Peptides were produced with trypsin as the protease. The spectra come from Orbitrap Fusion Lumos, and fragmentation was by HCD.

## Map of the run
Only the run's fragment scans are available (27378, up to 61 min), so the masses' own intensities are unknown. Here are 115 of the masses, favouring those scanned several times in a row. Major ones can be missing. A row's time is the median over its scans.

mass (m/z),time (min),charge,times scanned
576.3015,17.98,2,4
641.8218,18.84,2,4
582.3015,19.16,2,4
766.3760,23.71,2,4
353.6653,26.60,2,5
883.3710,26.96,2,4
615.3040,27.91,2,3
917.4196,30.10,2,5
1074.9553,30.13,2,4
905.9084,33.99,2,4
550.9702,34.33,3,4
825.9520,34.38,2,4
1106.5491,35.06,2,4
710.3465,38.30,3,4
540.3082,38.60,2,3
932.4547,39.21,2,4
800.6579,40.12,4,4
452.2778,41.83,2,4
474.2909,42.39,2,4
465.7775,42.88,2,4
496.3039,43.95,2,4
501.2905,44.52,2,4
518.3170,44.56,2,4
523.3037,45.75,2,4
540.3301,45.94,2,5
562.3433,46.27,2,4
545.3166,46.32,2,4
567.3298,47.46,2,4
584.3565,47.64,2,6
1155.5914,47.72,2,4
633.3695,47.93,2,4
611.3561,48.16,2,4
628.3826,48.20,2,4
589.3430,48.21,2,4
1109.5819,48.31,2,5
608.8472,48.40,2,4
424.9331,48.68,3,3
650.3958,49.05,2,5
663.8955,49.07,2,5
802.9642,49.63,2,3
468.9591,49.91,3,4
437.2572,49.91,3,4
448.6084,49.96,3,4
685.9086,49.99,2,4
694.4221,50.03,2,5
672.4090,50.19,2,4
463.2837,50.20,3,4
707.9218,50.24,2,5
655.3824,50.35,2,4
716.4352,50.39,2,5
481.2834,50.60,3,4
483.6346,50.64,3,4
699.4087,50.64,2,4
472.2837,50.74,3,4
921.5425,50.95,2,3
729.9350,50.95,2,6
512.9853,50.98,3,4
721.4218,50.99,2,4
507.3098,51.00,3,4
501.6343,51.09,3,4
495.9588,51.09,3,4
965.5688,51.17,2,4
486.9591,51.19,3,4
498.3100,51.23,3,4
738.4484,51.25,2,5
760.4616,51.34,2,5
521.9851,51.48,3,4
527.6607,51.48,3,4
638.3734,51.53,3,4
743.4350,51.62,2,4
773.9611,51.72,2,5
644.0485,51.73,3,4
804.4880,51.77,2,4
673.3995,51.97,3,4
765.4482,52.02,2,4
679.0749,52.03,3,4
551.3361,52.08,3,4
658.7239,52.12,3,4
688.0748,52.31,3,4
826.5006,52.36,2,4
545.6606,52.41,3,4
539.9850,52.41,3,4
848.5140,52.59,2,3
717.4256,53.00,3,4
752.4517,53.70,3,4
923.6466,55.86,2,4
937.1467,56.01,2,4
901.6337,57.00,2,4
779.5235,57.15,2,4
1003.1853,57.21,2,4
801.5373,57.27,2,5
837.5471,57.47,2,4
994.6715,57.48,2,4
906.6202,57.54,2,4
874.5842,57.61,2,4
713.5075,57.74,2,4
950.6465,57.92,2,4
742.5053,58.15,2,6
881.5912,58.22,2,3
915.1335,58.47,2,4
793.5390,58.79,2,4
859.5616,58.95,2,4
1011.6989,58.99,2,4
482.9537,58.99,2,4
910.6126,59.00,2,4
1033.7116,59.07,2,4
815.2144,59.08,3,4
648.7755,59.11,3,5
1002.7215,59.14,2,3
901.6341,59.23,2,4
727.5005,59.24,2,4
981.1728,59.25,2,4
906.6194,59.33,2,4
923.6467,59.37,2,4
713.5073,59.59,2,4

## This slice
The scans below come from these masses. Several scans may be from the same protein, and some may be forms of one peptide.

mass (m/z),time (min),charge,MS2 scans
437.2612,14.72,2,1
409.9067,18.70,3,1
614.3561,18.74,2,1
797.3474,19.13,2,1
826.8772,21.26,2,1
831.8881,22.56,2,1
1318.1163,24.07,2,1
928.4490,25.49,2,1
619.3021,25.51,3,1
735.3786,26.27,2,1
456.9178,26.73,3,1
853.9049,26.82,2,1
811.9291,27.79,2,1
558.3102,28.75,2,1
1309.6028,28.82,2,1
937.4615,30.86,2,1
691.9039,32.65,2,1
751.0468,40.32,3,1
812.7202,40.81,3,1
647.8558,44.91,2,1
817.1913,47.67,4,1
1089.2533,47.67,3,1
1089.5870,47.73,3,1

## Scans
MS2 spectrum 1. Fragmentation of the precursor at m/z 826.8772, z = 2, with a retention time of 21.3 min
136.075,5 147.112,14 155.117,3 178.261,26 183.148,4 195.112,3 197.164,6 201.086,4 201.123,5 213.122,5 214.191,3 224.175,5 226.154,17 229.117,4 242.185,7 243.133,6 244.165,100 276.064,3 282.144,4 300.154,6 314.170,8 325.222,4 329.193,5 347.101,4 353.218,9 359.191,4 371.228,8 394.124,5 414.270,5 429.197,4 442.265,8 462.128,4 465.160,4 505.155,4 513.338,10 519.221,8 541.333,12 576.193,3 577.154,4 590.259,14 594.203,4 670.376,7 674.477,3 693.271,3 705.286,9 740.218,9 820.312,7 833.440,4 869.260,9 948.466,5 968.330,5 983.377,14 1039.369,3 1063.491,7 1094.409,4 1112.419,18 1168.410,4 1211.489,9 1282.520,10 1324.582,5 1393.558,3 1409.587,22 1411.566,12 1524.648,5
Matched peaks: {"y1 +K": 147.11, "y2 +P": 244.17, "y3 +D": 359.19, "y4 +C[Carbamidomethyl]": 519.22, "y5 +A": 590.26, "y6 +D": 705.29, "y7 +D": 820.31, "y8 +Y": 983.38, "y9 +E": 1112.42, "y10 +V": 1211.49, "y11 +A": 1282.52, "y12 +E": 1411.57, "y13 +L": 1524.65, "b2 +KL": 242.19, "b3 +E": 371.23, "b4 +A": 442.27, "b5 +V": 541.33, "b6 +E": 670.38, "b7 +Y": 833.44, "b8 +D": 948.47, "b9 +D": 1063.49, "b12 +AC[Carbamidomethyl]D": 1409.59, "y2-18": 226.15, "y9-18": 1094.41, "y12-18": 1393.56, "b2-18": 224.18, "b3-18": 353.22, "a2": 214.19, "a4": 414.27, "a5": 513.34, "int EA": 201.09, "int VE-28": 201.12, "int VE": 229.12, "int LE": 243.13, "int C[Carbamidomethyl]D": 276.06, "int EAV-18": 282.14, "int EAV": 300.15, "int LEA": 314.17, "int DAC[Carbamidomethyl]": 347.10, "int YDD": 394.12, "int EAVE": 429.20, "int DDAC[Carbamidomethyl]": 462.13, "int YDDA": 465.16, "imm. Y": 136.08}
Leading candidate: KLEAVEYDDAC[Carbamidomethyl]DPK
Match probability: 0.99

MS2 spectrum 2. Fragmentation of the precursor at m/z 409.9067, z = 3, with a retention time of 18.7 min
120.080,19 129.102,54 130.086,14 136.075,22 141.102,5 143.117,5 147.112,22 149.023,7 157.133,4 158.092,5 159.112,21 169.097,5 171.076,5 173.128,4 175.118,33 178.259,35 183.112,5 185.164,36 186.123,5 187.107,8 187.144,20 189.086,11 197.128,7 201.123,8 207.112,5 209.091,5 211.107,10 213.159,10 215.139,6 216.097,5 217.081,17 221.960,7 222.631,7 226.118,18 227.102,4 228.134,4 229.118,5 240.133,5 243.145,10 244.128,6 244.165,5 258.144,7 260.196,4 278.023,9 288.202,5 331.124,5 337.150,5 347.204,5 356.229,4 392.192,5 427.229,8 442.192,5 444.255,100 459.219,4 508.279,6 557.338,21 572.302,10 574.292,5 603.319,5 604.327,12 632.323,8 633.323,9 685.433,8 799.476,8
Matched peaks: {"y1 +R": 175.12, "y3 +AT": 347.20, "y4 +P": 444.26, "y4^2": 222.63, "y5 +I": 557.34, "y6 +K": 685.43, "y7 +N": 799.48, "y9^2 +SE": 508.28, "b2 +LV": 213.16, "y1-17": 158.09, "y4-17": 427.23, "a2": 185.16, "int SEN": 331.12, "int NKI": 356.23, "int SENK": 459.22}
Leading candidate: LVSENKIPATR
Match probability: 0.99

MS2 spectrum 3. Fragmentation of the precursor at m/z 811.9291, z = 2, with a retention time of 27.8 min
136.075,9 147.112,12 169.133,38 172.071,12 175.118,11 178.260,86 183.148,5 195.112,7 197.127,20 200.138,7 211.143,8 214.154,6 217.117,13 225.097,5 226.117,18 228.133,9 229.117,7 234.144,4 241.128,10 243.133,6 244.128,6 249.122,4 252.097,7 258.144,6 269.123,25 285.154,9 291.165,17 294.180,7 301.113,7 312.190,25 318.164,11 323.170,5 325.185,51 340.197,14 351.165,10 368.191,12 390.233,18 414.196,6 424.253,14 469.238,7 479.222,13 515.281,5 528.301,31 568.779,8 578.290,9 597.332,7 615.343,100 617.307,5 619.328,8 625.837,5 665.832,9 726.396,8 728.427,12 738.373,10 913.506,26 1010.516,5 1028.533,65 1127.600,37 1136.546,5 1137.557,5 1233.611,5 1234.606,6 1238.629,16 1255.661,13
Matched peaks: {"y1 +K": 147.11, "y2 +S": 234.14, "y3 +G": 291.17, "y4 +V": 390.23, "y6 +PQ": 615.34, "y7 +L": 728.43, "y9 +GQ": 913.51, "y10 +N[Deamidated]": 1028.53, "y11 +V": 1127.60, "y12 +Q": 1255.66, "y14^2 +PV": 726.40, "b2 +GN": 172.07, "b3 +P": 269.12, "b4 +V": 368.19, "b12": 1233.61, "y2-17": 217.12, "y6-18": 597.33, "y10-18": 1010.52, "y12-17": 1238.63, "y12-18^2": 619.33, "b3-17": 252.10, "b4-17": 351.17, "b5-17": 479.22, "b6-17": 578.29, "a3": 241.13, "a4": 340.20, "int PV-28": 169.13, "int LP-28": 183.15, "int PV": 197.13, "int VQ-28": 200.14, "int LP": 211.14, "int PQ": 226.12, "int VQ": 228.13, "int VGS": 244.13, "int QVG": 285.15, "int N[Deamidated]GQ": 301.11, "int PVQ": 325.19, "int N[Deamidated]GQL": 414.20, "int PVQV": 424.25, "int PQVGS": 469.24, "b12+i": 1234.61}
Leading candidate: GNPVQVN[Deamidated]GQLPQVGSK
Match probability: 0.99

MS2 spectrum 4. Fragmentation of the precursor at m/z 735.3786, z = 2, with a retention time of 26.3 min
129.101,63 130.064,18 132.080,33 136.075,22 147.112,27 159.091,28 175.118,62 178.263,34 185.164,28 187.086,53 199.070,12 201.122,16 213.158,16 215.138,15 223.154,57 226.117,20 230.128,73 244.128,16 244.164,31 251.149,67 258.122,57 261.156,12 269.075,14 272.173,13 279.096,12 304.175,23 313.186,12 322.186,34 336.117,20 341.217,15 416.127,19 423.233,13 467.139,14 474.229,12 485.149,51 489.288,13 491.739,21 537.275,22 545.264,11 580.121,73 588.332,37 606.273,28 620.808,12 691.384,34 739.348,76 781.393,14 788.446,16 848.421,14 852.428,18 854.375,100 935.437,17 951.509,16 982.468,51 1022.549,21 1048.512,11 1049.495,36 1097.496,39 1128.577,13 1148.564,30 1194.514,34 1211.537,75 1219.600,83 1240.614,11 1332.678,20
Matched peaks: {"y1 +R": 175.12, "y2 +P": 272.17, "y7": 848.42, "y9 +SN": 1049.50, "y10 +V": 1148.56, "y11 +A": 1219.60, "y12 +L": 1332.68, "b2 +HL": 251.15, "b3 +A": 322.19, "b3-18": 304.18, "a2": 223.15}
Leading candidate: HLAVSNFSVENPR
Match probability: 0.99

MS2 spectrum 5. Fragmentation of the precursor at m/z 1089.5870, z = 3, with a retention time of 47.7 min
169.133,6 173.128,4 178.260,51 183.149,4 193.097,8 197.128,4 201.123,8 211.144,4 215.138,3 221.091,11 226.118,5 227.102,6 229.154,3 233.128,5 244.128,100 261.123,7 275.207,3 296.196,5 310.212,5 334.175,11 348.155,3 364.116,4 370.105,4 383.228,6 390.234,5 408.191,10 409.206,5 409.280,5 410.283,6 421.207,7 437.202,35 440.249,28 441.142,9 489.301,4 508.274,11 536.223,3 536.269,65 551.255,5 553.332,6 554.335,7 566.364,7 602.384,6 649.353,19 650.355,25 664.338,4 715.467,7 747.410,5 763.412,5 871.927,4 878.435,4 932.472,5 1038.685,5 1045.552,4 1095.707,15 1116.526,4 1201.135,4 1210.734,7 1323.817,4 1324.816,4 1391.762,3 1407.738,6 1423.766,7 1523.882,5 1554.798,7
Matched peaks: {"y2 +KK": 275.21, "y3 +D": 390.23, "y4 +V": 489.30, "y5 +L": 602.38, "y6 +L": 715.47, "y9 +PLI": 1038.69, "y10 +G": 1095.71, "y11 +D": 1210.73, "y12 +L": 1323.82, "b2 +GY": 221.09, "b3 +L": 334.18, "b4 +S": 421.21, "b15^2": 871.93, "a2": 193.10, "y12+i": 1324.82}
Leading candidate: GYLSPYFINKPDTM[Oxidation]VAELDGPLILLVDKK via the M+1 peak
Match probability: 0.85

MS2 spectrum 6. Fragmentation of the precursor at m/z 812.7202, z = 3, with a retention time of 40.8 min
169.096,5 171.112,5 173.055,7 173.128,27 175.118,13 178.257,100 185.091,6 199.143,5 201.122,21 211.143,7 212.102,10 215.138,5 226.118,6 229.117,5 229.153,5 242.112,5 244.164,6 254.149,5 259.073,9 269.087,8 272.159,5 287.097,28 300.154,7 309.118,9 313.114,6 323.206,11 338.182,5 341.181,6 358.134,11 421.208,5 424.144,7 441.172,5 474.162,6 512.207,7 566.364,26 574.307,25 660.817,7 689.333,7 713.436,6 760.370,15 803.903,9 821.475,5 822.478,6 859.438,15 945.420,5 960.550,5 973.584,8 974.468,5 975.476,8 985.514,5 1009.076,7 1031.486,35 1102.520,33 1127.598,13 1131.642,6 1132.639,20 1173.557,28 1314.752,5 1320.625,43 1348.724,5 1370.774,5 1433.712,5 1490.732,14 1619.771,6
Matched peaks: {"y1 +R": 175.12, "y2 +Y": 338.18, "y4 +HV": 574.31, "y5 +D": 689.33, "y6 +A": 760.37, "y7 +V": 859.44, "y8 +D": 974.47, "y9 +G": 1031.49, "y10 +A": 1102.52, "y11 +A": 1173.56, "y12 +F": 1320.63, "y12^2": 660.82, "y13 +I": 1433.71, "y14 +G": 1490.73, "y15 +E": 1619.77, "b2 +DG": 173.06, "b3 +N": 287.10, "b4 +A": 358.13, "b3-18": 269.09, "b5-18": 441.17, "b6-18": 512.21, "int GI": 171.11, "int VE-28": 201.12, "int VE": 229.12, "int EGI": 300.15}
Leading candidate: DGNATATSVEGIFAAGDVADHVYR
Match probability: 0.99

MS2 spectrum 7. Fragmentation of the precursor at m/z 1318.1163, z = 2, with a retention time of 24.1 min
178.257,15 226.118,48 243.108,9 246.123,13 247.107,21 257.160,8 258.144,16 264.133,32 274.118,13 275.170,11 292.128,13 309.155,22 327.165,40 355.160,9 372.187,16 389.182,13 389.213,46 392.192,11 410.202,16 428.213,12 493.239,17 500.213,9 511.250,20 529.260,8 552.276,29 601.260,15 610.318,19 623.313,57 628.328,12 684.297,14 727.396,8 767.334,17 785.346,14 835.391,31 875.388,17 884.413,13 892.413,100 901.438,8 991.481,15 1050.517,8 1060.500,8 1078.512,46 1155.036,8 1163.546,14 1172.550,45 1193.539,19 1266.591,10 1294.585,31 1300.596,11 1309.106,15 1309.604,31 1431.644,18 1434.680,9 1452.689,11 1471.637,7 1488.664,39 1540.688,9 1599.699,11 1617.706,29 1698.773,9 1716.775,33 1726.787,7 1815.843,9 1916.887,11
Matched peaks: {"y2 +QK": 275.17, "y3 +N": 389.21, "y4 +Y": 552.28, "y5 +A": 623.31, "y7 +PD": 835.39, "y8 +G": 892.41, "y9 +V": 991.48, "y10 +S": 1078.51, "y11 +D": 1193.54, "y12 +T": 1294.59, "y13 +H": 1431.64, "y14 +G": 1488.66, "y15 +E": 1617.71, "y16 +V": 1716.78, "y17 +V": 1815.84, "y18 +T": 1916.89, "y22^2": 1172.55, "b2 +QY": 292.13, "b3 +P": 389.18, "y2-18": 257.16, "y2-17": 258.14, "y3-17": 372.19, "y8-17": 875.39, "y10-18": 1060.50, "y14-17": 1471.64, "y15-18": 1599.70, "y16-18": 1698.77, "y22-18^2": 1163.55, "b2-18": 274.12, "b4-17": 500.21, "b5-17": 601.26, "b8-18": 901.44, "b14-17": 1540.69, "b16-17": 1726.79, "a2": 264.13, "p-18^2": 1309.11, "p-17^2": 1309.60, "int PQ": 226.12, "int NQ": 243.11, "int PQT-18": 309.16, "int PQT": 327.17, "int PQTT": 428.21, "int PQTTT": 529.26, "int PQTTTV": 628.33}
Leading candidate: QYPQTTTVVEGHTDSVGPDAYNQK
Match probability: 0.99

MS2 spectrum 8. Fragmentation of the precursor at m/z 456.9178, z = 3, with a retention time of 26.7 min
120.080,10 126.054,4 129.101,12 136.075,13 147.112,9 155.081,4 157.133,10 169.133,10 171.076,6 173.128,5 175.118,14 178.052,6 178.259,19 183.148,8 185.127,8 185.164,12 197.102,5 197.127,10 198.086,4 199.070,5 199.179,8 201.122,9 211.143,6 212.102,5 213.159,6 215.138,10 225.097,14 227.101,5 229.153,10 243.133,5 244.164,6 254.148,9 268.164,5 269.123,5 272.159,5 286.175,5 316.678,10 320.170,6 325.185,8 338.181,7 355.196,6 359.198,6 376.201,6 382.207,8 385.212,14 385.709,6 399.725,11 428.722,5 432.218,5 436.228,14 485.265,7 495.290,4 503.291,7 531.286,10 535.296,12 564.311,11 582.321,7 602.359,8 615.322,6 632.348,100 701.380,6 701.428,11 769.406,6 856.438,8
Matched peaks: {"y1 +R": 175.12, "y3 +FN": 436.23, "y4 +V": 535.30, "y5 +P": 632.35, "y5^2": 316.68, "y6 +H": 769.41, "y7 +S": 856.44, "y7^2": 428.72, "y8^2 +L": 485.27, "y5-17": 615.32, "b2-18": 198.09, "b2-17": 199.07, "b3-18": 269.12, "b4-18": 382.21, "b5-18": 495.29, "b6-18": 582.32, "int SAI-18": 254.15, "int SAI": 272.16, "int LSH-18": 320.17, "int LSH": 338.18, "imm. F": 120.08}
Leading candidate: QSAILSHPVFNR
Match probability: 0.99

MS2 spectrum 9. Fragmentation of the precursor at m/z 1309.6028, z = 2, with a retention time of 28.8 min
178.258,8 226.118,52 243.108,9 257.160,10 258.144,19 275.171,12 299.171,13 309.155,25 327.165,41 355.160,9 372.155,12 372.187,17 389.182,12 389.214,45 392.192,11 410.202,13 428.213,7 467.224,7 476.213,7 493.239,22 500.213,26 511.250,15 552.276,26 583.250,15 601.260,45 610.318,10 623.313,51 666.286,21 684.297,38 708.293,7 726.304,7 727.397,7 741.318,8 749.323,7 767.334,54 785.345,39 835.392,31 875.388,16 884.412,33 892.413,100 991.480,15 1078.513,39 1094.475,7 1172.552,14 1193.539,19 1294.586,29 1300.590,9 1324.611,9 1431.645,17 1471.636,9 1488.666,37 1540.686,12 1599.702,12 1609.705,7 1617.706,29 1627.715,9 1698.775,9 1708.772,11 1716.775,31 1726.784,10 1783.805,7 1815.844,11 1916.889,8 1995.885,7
Against scan 7, this peptide measures about 17.03 Da lighter. The peaks in common include scan 7's y12, y13, y14, y15, y16, y17, y18 and y22^2. Moved by the same mass: scan 7's b3 to 372.16.
Matched peaks: {"y2 +QK": 275.17, "y3 +N": 389.21, "y4 +Y": 552.28, "y5 +A": 623.31, "y7 +PD": 835.39, "y8 +G": 892.41, "y9 +V": 991.48, "y10 +S": 1078.51, "y11 +D": 1193.54, "y12 +T": 1294.59, "y13 +H": 1431.65, "y14 +G": 1488.67, "y15 +E": 1617.71, "y16 +V": 1716.78, "y17 +V": 1815.84, "y18 +T": 1916.89, "y22^2": 1172.55, "b3 +[Gln->pyro-Glu]-QYP": 372.16, "b4 +Q": 500.21, "b5 +T": 601.26, "b12": 1324.61, "b14 +TD": 1540.69, "b15 +S": 1627.72, "b16 +V": 1726.78, "b17 +G": 1783.81, "b19 +PD": 1995.89, "y2-18": 257.16, "y2-17": 258.14, "y3-17": 372.19, "y8-17": 875.39, "y14-17": 1471.64, "y15-18": 1599.70, "y16-18": 1698.78, "b5-18": 583.25, "b6-18": 684.30, "b7-18": 785.35, "b8-18": 884.41, "b15-18": 1609.71, "b16-18": 1708.77, "p-18^2": 1300.59, "int PQ": 226.12, "int NQ": 243.11, "int PQT-18": 309.16, "int PQT": 327.17, "int YPQ": 389.18, "int PQTT": 428.21}
Leading candidate: [Gln->pyro-Glu]-QYPQTTTVVEGHTDSVGPDAYNQK
Match probability: 0.99

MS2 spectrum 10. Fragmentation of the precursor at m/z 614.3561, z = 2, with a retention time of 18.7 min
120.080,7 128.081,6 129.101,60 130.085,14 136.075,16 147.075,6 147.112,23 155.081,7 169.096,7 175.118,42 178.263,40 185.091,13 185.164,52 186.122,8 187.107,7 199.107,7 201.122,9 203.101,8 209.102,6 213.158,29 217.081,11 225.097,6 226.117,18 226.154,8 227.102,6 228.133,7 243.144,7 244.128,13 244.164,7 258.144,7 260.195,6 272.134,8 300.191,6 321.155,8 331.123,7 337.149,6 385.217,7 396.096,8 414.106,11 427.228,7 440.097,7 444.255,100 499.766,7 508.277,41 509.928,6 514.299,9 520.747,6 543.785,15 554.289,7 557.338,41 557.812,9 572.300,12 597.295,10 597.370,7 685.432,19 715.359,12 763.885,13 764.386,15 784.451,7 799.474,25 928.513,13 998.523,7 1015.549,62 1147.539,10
Same neutral mass as scan 2, in a different charge state and at about the same time. Shared peaks include scan 2's b2, y1, y4, y5, y6, y7 and y9^2.
Matched peaks: {"y1 +R": 175.12, "y4 +PAT": 444.26, "y5 +I": 557.34, "y6 +K": 685.43, "y7 +N": 799.47, "y8 +E": 928.51, "y9 +S": 1015.55, "y9^2": 508.28, "y10^2 +V": 557.81, "b2 +LV": 213.16, "b3 +S": 300.19, "b7": 784.45, "y4-17": 427.23, "y9-17": 998.52, "y9-17^2": 499.77, "a2": 185.16, "int PA": 169.10, "int VS": 187.11, "int SE": 217.08, "int NK": 243.14, "int SEN": 331.12}
Leading candidate: LVSENKIPATR
Match probability: 0.99

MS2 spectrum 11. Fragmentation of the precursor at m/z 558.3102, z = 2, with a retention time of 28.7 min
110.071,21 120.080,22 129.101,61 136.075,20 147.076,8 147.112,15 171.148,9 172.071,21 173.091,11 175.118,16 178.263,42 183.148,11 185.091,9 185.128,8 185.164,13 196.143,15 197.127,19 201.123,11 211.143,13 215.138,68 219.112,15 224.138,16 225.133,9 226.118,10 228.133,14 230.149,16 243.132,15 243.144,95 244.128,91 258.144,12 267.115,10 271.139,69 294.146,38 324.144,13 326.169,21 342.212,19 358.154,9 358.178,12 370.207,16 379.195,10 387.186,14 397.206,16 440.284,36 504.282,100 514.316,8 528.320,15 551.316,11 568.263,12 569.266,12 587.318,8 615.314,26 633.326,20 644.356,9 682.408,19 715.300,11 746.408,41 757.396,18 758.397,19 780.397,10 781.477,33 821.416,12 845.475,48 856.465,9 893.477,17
Matched peaks: {"y1 +K": 147.11, "y2 +M[Oxidation]": 294.15, "y4 +PI": 504.28, "y5 +E": 633.33, "y6 +L": 746.41, "y7 +V": 845.48, "b3 +GGG": 172.07, "b4 +V": 271.14, "b5 +V": 370.21, "y1-18": 129.10, "y2-64": 230.15, "y4-64": 440.28, "y5-18": 615.31, "y6-64": 682.41, "y7-64": 781.48, "a4": 243.14, "a5": 342.21, "int PIM[Oxidation]": 358.18}
Leading candidate: GGGVVLEPIM[Oxidation]K
Match probability: 0.99
Likely interfering peptide: HWPFM[Oxidation]VVNDAGRPK, charge 3, m/z 557.28; its peaks: b2 324.14, y5 528.32, b4 568.26, b5 715.30, y7 757.40, y8 856.47

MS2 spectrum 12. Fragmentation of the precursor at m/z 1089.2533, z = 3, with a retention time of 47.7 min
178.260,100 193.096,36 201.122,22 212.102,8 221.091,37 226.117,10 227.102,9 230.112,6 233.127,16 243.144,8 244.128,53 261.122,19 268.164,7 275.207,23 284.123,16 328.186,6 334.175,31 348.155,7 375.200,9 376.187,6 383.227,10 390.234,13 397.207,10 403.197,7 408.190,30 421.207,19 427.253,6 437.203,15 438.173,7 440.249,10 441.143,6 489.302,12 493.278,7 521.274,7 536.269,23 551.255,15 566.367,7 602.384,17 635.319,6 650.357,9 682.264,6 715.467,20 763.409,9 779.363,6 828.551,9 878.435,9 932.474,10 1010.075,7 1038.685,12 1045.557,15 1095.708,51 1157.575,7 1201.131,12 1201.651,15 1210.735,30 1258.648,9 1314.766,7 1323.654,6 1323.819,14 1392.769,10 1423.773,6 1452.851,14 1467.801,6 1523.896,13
Matched peaks: {"y2 +KK": 275.21, "y3 +D": 390.23, "y4 +V": 489.30, "y5 +L": 602.38, "y6 +L": 715.47, "y7 +I": 828.55, "y9 +PL": 1038.69, "y10 +G": 1095.71, "y11 +D": 1210.74, "y12 +L": 1323.82, "y13 +E": 1452.85, "y14 +A": 1523.90, "b2 +GY": 221.09, "b3 +L": 334.18, "b4 +S": 421.21, "b4-18": 403.20, "a2": 193.10, "int GPL": 268.16, "int LVD": 328.19, "int SPY": 348.16, "int FIN": 375.20, "int PYF": 408.19, "int PYFI": 521.27, "int PYFIN": 635.32, "int PYFINK": 763.41}
Leading candidate: GYLSPYFINKPDTM[Oxidation]VAELDGPLILLVDKK
Match probability: 0.99

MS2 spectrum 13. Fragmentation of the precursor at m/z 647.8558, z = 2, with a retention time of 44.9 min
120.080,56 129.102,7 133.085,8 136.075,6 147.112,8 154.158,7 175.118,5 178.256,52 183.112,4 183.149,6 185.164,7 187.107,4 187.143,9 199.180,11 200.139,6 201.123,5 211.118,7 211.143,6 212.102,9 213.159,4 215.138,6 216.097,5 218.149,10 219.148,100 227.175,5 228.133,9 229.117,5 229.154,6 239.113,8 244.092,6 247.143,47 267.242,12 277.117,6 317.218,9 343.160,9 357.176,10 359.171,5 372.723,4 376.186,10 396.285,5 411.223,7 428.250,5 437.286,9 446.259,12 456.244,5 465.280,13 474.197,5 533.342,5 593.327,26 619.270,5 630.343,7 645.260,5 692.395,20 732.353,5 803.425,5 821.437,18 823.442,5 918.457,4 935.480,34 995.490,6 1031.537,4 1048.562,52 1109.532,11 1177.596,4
Matched peaks: {"y1 +K": 147.11, "y2 +A": 218.15, "y3 +V": 317.22, "y4 +E": 446.26, "y5 +F": 593.33, "y6 +V": 692.40, "y7 +E": 821.44, "y7^2": 411.22, "y8 +N": 935.48, "y9 +L": 1048.56, "b2 +FV": 247.14, "y1-18": 129.10, "y2-18": 200.14, "y2-17": 201.12, "y4-18": 428.25, "y7-18": 803.43, "y8-17": 918.46, "y9-17": 1031.54, "a2": 219.15, "int VL-28": 185.16, "int VL": 213.16, "int NE-28": 216.10, "int LN": 228.13, "int EV": 229.12, "int NE": 244.09, "int FE": 277.12, "int NEV": 343.16, "int LNE": 357.18, "int EVF": 376.19, "int VLNE": 456.24, "imm. F": 120.08}
Leading candidate: FVLNEVFEVAK
Match probability: 0.99

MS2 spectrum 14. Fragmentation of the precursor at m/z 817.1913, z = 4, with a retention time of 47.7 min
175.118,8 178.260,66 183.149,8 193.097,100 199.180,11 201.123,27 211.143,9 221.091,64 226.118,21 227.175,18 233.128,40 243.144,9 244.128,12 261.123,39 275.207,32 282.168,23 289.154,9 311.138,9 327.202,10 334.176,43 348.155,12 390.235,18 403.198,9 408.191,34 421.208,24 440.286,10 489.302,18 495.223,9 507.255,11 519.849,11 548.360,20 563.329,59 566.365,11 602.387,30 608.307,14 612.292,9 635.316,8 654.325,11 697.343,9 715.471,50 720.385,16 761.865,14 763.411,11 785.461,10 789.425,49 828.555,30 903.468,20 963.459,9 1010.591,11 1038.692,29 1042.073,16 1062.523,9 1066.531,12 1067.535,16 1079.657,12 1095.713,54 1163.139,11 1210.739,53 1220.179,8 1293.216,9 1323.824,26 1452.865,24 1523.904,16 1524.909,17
Same neutral mass as scan 12, at another charge and at about the same time. The peaks in common include scan 12's y6, y7, y9, y10, y11, y12, y13 and y14.
Matched peaks: {"y2 +KK": 275.21, "y3 +D": 390.24, "y4 +V": 489.30, "y5 +L": 602.39, "y6 +L": 715.47, "y7 +I": 828.56, "y9 +PL": 1038.69, "y9^2": 519.85, "y10 +G": 1095.71, "y10^2": 548.36, "y11 +D": 1210.74, "y12 +L": 1323.82, "y13 +E": 1452.87, "y14 +A": 1523.90, "y19^2": 1042.07, "y21^2 +NK": 1163.14, "y23^2 +FI": 1293.22, "b2 +GY": 221.09, "b3 +L": 334.18, "b4 +S": 421.21, "b4-18": 403.20, "b17-17^2": 963.46, "a2": 193.10, "int PL-28": 183.15, "int LI-28": 199.18, "int LS": 201.12, "int PL": 211.14, "int LI": 227.18, "int PY-28": 233.13, "int NK": 243.14, "int DK": 244.13, "int PY": 261.12, "int YF": 311.14, "int SPY": 348.16, "int PYF": 408.19, "int SPYF": 495.22, "int PYFIN": 635.32, "int PYFINK": 763.41, "y14+i": 1524.91}
Leading candidate: GYLSPYFINKPDTM[Oxidation]VAELDGPLILLVDKK
Match probability: 0.99

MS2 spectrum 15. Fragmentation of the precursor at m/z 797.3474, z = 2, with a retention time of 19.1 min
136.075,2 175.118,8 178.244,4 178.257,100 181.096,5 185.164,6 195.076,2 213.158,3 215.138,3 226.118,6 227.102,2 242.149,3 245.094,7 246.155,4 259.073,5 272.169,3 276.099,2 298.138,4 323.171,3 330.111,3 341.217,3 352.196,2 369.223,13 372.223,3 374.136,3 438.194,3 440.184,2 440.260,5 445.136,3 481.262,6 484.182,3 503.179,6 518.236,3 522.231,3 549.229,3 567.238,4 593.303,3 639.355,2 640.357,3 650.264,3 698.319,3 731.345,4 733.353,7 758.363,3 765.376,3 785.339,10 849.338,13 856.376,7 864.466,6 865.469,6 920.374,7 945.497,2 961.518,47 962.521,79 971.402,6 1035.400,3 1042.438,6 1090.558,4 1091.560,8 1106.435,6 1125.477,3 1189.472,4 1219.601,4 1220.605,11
Matched peaks: {"y1 +R": 175.12, "y2 +A": 246.16, "y4 +M[Oxidation]E": 522.23, "y7 +PDD": 849.34, "y8 +A": 920.37, "y9 +D": 1035.40, "y10 +A": 1106.44, "b2 +VL": 213.16, "b3 +Q": 341.22, "y7-64": 785.34, "y8-64": 856.38, "y9-64": 971.40, "y10-64": 1042.44, "y11-64": 1189.47, "a2": 185.16}
Leading candidate: VLQM[Oxidation]ADAPDDM[Oxidation]EAR
Match probability: 0.90

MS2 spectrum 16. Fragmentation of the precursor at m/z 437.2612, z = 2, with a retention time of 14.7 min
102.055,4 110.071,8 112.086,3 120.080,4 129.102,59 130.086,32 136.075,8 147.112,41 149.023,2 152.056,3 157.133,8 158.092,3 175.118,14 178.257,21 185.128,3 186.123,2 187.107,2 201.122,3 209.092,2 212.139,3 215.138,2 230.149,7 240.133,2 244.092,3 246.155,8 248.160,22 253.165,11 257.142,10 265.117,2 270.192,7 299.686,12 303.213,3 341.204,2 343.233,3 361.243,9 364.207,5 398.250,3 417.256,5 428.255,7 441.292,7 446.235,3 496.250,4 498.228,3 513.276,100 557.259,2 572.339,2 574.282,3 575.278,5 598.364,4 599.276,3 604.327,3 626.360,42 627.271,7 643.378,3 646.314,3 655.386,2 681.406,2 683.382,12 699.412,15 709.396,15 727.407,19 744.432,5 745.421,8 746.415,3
Matched peaks: {"y1 +K": 147.11, "y2 +T": 248.16, "y3 +L": 361.24, "y5 +QD": 604.33, "b2 +LR": 270.19, "b3 +Q": 398.25, "b4 +D": 513.28, "b4^2": 257.14, "b5 +L": 626.36, "b6 +T": 727.41, "b6^2": 364.21, "y1-18": 129.10, "y1-17": 130.09, "y2-18": 230.15, "y3-18": 343.23, "b2-17": 253.17, "b4-17": 496.25, "b6-18": 709.40, "a5": 598.36, "a6": 699.41, "p-18^2": 428.26, "int LT": 215.14, "int QD": 244.09, "imm. R-17": 112.09}
Leading candidate: LRQDLTK
Match probability: 0.99

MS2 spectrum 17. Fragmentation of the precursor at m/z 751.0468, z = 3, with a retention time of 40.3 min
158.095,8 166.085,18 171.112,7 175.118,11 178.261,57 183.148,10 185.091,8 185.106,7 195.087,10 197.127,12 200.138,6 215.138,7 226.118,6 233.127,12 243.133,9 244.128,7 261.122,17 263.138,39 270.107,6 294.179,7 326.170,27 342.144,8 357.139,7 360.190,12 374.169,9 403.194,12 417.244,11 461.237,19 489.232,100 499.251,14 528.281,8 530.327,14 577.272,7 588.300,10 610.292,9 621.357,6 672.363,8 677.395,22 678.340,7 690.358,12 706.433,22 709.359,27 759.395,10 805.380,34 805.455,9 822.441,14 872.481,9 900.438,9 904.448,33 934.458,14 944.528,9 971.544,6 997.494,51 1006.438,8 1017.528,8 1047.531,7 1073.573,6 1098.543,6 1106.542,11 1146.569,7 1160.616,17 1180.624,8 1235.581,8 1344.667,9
Matched peaks: {"y2 +FK": 294.18, "y4 +SF": 528.28, "y8": 900.44, "y9 +P": 997.49, "y9^2": 499.25, "y10 +T": 1098.54, "b2 +GH": 195.09, "b6": 610.29, "b7 +V": 709.36, "b8 +L": 822.44, "b9-17": 934.46}
Leading candidate: GHSQSLVLETTTPGSDLSFFK
Match probability: 0.90
Likely interfering peptide: LLSRPQDALEGVVLSPSLEAR, charge 3, m/z 750.75; its peaks: y1 175.12, y6 672.36, y7 759.40, y8 872.48, y9 971.54, b11 1180.62

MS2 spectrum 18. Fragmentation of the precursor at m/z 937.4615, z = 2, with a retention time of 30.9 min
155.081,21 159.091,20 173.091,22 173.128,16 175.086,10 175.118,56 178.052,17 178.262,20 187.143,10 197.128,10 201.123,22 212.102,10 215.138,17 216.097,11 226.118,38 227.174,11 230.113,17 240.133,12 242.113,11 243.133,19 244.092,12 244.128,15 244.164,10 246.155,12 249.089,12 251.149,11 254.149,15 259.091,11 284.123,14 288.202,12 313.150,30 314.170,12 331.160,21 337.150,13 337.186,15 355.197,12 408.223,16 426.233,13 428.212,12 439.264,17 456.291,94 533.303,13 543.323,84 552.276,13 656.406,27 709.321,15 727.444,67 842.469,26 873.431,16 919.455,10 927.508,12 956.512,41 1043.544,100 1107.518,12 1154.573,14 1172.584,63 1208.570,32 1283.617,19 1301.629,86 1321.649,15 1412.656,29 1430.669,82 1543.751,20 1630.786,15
Matched peaks: {"y1 +R": 175.12, "y5": 533.30, "y9": 919.46, "y11 +TS": 1107.52, "y12 +T": 1208.57, "y13 +I": 1321.65, "b5": 552.28, "b11": 1154.57, "b3-18": 284.12}
Leading candidate: DSVLHITTSEAADGSLTR via the M+1 peak
Match probability: 0.75

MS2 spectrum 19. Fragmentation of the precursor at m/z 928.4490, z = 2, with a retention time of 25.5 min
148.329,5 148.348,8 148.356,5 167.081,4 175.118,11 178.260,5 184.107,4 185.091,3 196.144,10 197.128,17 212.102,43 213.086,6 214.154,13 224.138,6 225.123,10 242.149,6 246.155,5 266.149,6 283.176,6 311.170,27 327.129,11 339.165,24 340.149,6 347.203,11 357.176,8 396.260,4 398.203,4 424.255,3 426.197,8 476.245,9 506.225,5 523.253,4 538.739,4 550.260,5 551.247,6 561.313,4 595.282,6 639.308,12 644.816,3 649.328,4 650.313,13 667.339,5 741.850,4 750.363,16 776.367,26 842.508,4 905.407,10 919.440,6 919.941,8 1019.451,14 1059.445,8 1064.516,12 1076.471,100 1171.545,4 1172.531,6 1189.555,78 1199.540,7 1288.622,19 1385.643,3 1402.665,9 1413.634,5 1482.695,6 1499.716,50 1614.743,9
Matched peaks: {"y1 +R": 175.12, "y2 +A": 246.16, "y3 +T": 347.20, "y4 +E": 476.25, "y5 +Y": 639.31, "y6 +H": 776.37, "y7 +E": 905.41, "y8 +N": 1019.45, "y9 +G": 1076.47, "y9^2": 538.74, "y10 +I": 1189.56, "y10^2": 595.28, "y11 +V": 1288.62, "y11^2": 644.82, "y12 +N": 1402.67, "y13 +P": 1499.72, "y13^2": 750.36, "y14 +D": 1614.74, "b2 +QL": 242.15, "b3 +D": 357.18, "b6 +PNV": 667.34, "y9-17": 1059.45, "y10-18": 1171.55, "y10-17": 1172.53, "y12-17": 1385.64, "y13-17": 1482.70, "y13-17^2": 741.85, "b2-18": 224.14, "b2-17": 225.12, "b3-18": 339.17, "b3-17": 340.15, "b5-18": 550.26, "b5-17": 551.25, "b6-18": 649.33, "b6-17": 650.31, "a2": 214.15, "p-18^2": 919.44, "p-17^2": 919.94, "int PN-28": 184.11, "int DP-28": 185.09, "int PN": 212.10, "int DP": 213.09, "int PNV": 311.17, "int DPN": 327.13, "int PNVI": 424.26, "int DPNV": 426.20}
Leading candidate: QLDPNVIGNEHYETAR
Match probability: 0.99

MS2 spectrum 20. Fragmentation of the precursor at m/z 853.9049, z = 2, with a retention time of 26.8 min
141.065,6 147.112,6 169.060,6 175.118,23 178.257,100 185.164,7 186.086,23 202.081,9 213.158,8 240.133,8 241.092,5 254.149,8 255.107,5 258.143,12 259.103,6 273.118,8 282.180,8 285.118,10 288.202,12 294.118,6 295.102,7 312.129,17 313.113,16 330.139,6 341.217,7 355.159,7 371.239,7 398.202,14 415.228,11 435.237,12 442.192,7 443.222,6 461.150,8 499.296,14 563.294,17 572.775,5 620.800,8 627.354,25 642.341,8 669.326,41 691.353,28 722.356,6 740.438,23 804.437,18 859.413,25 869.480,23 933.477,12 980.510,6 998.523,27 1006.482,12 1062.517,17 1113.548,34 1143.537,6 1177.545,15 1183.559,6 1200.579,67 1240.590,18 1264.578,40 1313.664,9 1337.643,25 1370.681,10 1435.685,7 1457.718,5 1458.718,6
Matched peaks: {"y1 +R": 175.12, "y2 +I": 288.20, "y3 +M[Oxidation]": 435.24, "y4 +Q": 563.29, "y5 +Q": 691.35, "y6 +I": 804.44, "y7 +E": 933.48, "y8 +E": 1062.52, "y9 +D": 1177.55, "y10 +S": 1264.58, "b2 +AN": 186.09, "b3 +S": 273.12, "b4 +G": 330.14, "b5 +L": 443.22, "y3-64": 371.24, "y4-64": 499.30, "y5-64": 627.35, "y6-64": 740.44, "y7-64": 869.48, "y8-64": 998.52, "y9-64": 1113.55, "y10-64": 1200.58, "y11-64": 1313.66, "y12-64": 1370.68, "y13-64": 1457.72, "b2-17": 169.06, "b3-18": 255.11, "b4-18": 312.13, "b4-17": 313.11, "a5": 415.23, "int SGL-18": 240.13, "int NSG-18": 241.09, "int SGL": 258.14, "int NSG": 259.10, "int SDEE": 461.15, "y13-64+i": 1458.72}
Leading candidate: ANSGLSDEEIQQM[Oxidation]IR
Match probability: 0.99
Likely interfering peptide: VLSAPPHFHFGQTNR, charge 2, m/z 854.44; its peaks: b2 213.16, y6 722.36, y7 859.41, y8 1006.48, y9 1143.54, y10 1240.59, y11 1337.64

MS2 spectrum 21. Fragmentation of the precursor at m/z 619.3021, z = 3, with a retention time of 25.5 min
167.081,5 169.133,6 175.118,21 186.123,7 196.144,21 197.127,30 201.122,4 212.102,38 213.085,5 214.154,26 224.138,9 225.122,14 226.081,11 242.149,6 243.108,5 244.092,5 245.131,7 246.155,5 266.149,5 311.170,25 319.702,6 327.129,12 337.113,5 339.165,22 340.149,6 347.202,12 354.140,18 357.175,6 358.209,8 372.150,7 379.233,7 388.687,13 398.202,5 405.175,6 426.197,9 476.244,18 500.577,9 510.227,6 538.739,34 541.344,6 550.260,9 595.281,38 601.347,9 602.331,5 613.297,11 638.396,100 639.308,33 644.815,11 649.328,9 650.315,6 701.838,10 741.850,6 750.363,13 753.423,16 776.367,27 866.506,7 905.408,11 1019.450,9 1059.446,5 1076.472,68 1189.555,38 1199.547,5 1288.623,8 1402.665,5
Same neutral mass as scan 19, in a different charge state and at about the same time. Recurring here: that scan's y9, y9^2, y10, y10^2, y11, y11^2, y12 and y13^2.
Matched peaks: {"y1 +R": 175.12, "y2 +A": 246.16, "y3 +T": 347.20, "y4 +E": 476.24, "y5 +Y": 639.31, "y6 +H": 776.37, "y6^2": 388.69, "y7 +E": 905.41, "y8 +N": 1019.45, "y8^2": 510.23, "y9 +G": 1076.47, "y9^2": 538.74, "y10 +I": 1189.56, "y10^2": 595.28, "y11 +V": 1288.62, "y11^2": 644.82, "y12 +N": 1402.67, "y12^2": 701.84, "y13^2 +P": 750.36, "y13^3": 500.58, "b2 +QL": 242.15, "b3 +D": 357.18, "y9-17": 1059.45, "y13-17^2": 741.85, "b2-18": 224.14, "b2-17": 225.12, "b3-18": 339.17, "b3-17": 340.15, "b5-18": 550.26, "b6-18": 649.33, "b6-17": 650.32, "a2": 214.15, "p-18^3": 613.30, "int PN": 212.10, "int DP": 213.09, "int NE-18": 226.08, "int NE": 244.09, "int PNV": 311.17, "int DPN": 327.13, "int DPNV": 426.20}
Leading candidate: QLDPNVIGNEHYETAR
Match probability: 0.99

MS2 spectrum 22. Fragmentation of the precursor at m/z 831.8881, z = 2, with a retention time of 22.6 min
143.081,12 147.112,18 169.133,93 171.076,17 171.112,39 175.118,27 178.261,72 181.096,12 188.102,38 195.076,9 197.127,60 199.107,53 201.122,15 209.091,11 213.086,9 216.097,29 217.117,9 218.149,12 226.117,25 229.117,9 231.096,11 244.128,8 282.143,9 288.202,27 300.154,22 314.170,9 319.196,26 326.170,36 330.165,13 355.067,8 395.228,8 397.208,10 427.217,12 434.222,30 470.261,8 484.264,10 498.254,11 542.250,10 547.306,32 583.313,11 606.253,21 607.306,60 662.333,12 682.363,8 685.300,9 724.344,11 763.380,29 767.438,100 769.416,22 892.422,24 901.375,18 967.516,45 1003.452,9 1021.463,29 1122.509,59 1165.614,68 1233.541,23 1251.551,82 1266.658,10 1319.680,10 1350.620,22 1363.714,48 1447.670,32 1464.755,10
Matched peaks: {"y1 +K": 147.11, "y2 +A": 218.15, "y3 +T": 319.20, "y4 +D": 434.22, "y5 +I": 547.31, "y6 +D": 662.33, "y7 +T": 763.38, "y8 +E": 892.42, "y9 +E": 1021.46, "y10 +T": 1122.51, "y11 +E": 1251.55, "y12 +V": 1350.62, "y13 +P": 1447.67, "y13^2": 724.34, "b2 +NT": 216.10, "y2-17": 201.12, "y9-18": 1003.45, "y11-18": 1233.54, "a2": 188.10, "int PVE": 326.17, "int VET": 330.17, "int TPVE": 427.22, "int PVETEE": 685.30}
Leading candidate: NTPVETEETDIDTAK
Match probability: 0.99

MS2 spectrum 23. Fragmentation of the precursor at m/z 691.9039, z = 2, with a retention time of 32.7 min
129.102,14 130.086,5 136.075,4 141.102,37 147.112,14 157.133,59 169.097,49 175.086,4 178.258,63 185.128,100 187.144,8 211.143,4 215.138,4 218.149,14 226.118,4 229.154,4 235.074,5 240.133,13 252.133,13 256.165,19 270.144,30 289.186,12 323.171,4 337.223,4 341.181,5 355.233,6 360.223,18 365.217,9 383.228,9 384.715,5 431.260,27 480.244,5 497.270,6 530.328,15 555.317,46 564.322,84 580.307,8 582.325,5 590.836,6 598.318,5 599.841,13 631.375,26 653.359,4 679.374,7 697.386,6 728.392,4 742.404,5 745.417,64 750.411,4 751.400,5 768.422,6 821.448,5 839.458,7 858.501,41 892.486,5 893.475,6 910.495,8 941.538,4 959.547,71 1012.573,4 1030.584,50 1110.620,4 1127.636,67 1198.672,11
Matched peaks: {"y1 +K": 147.11, "y2 +A": 218.15, "y3 +A": 289.19, "y4 +A": 360.22, "y5 +A": 431.26, "y6 +V": 530.33, "y7 +T": 631.38, "y8 +N": 745.42, "y9 +L": 858.50, "y10 +T": 959.55, "y11 +A": 1030.58, "y12 +P": 1127.64, "y12^2": 564.32, "y13 +A": 1198.67, "y13^2": 599.84, "b2 +AL": 185.13, "b3 +A": 256.17, "y1-18": 129.10, "y1-17": 130.09, "y8-17": 728.39, "y10-18": 941.54, "y11-18": 1012.57, "y12-17": 1110.62, "y12-18^2": 555.32, "y13-18^2": 590.84, "a2": 157.13, "int AP-28": 141.10, "int AP": 169.10, "int TL-28": 187.14, "int TL": 215.14, "int APA": 240.13, "int PAT-18": 252.13, "int PAT": 270.14, "int APAT": 341.18, "int PATL": 383.23, "int PATLN": 497.27, "int PATLNT": 598.32}
Leading candidate: ALAPATLNTVAAAAK
Match probability: 0.99

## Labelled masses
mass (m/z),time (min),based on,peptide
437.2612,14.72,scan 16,LRQDLTK
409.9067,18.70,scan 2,LVSENKIPATR
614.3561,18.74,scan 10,LVSENKIPATR
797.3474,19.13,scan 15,VLQM[Oxidation]ADAPDDM[Oxidation]EAR
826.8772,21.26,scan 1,KLEAVEYDDAC[Carbamidomethyl]DPK
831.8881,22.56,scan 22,NTPVETEETDIDTAK
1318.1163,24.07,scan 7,QYPQTTTVVEGHTDSVGPDAYNQK
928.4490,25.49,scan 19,QLDPNVIGNEHYETAR
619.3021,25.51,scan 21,QLDPNVIGNEHYETAR
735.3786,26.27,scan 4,HLAVSNFSVENPR
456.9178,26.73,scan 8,QSAILSHPVFNR
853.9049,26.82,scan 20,ANSGLSDEEIQQM[Oxidation]IR
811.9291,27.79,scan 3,GNPVQVN[Deamidated]GQLPQVGSK
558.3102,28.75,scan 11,GGGVVLEPIM[Oxidation]K
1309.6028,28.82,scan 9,[Gln->pyro-Glu]-QYPQTTTVVEGHTDSVGPDAYNQK
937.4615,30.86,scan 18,DSVLHITTSEAADGSLTR via the M+1 peak (uncertain)
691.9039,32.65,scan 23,ALAPATLNTVAAAAK
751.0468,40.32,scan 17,GHSQSLVLETTTPGSDLSFFK
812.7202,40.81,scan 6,DGNATATSVEGIFAAGDVADHVYR
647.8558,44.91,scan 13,FVLNEVFEVAK
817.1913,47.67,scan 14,GYLSPYFINKPDTM[Oxidation]VAELDGPLILLVDKK
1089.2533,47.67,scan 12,GYLSPYFINKPDTM[Oxidation]VAELDGPLILLVDKK
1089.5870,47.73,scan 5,GYLSPYFINKPDTM[Oxidation]VAELDGPLILLVDKK via the M+1 peak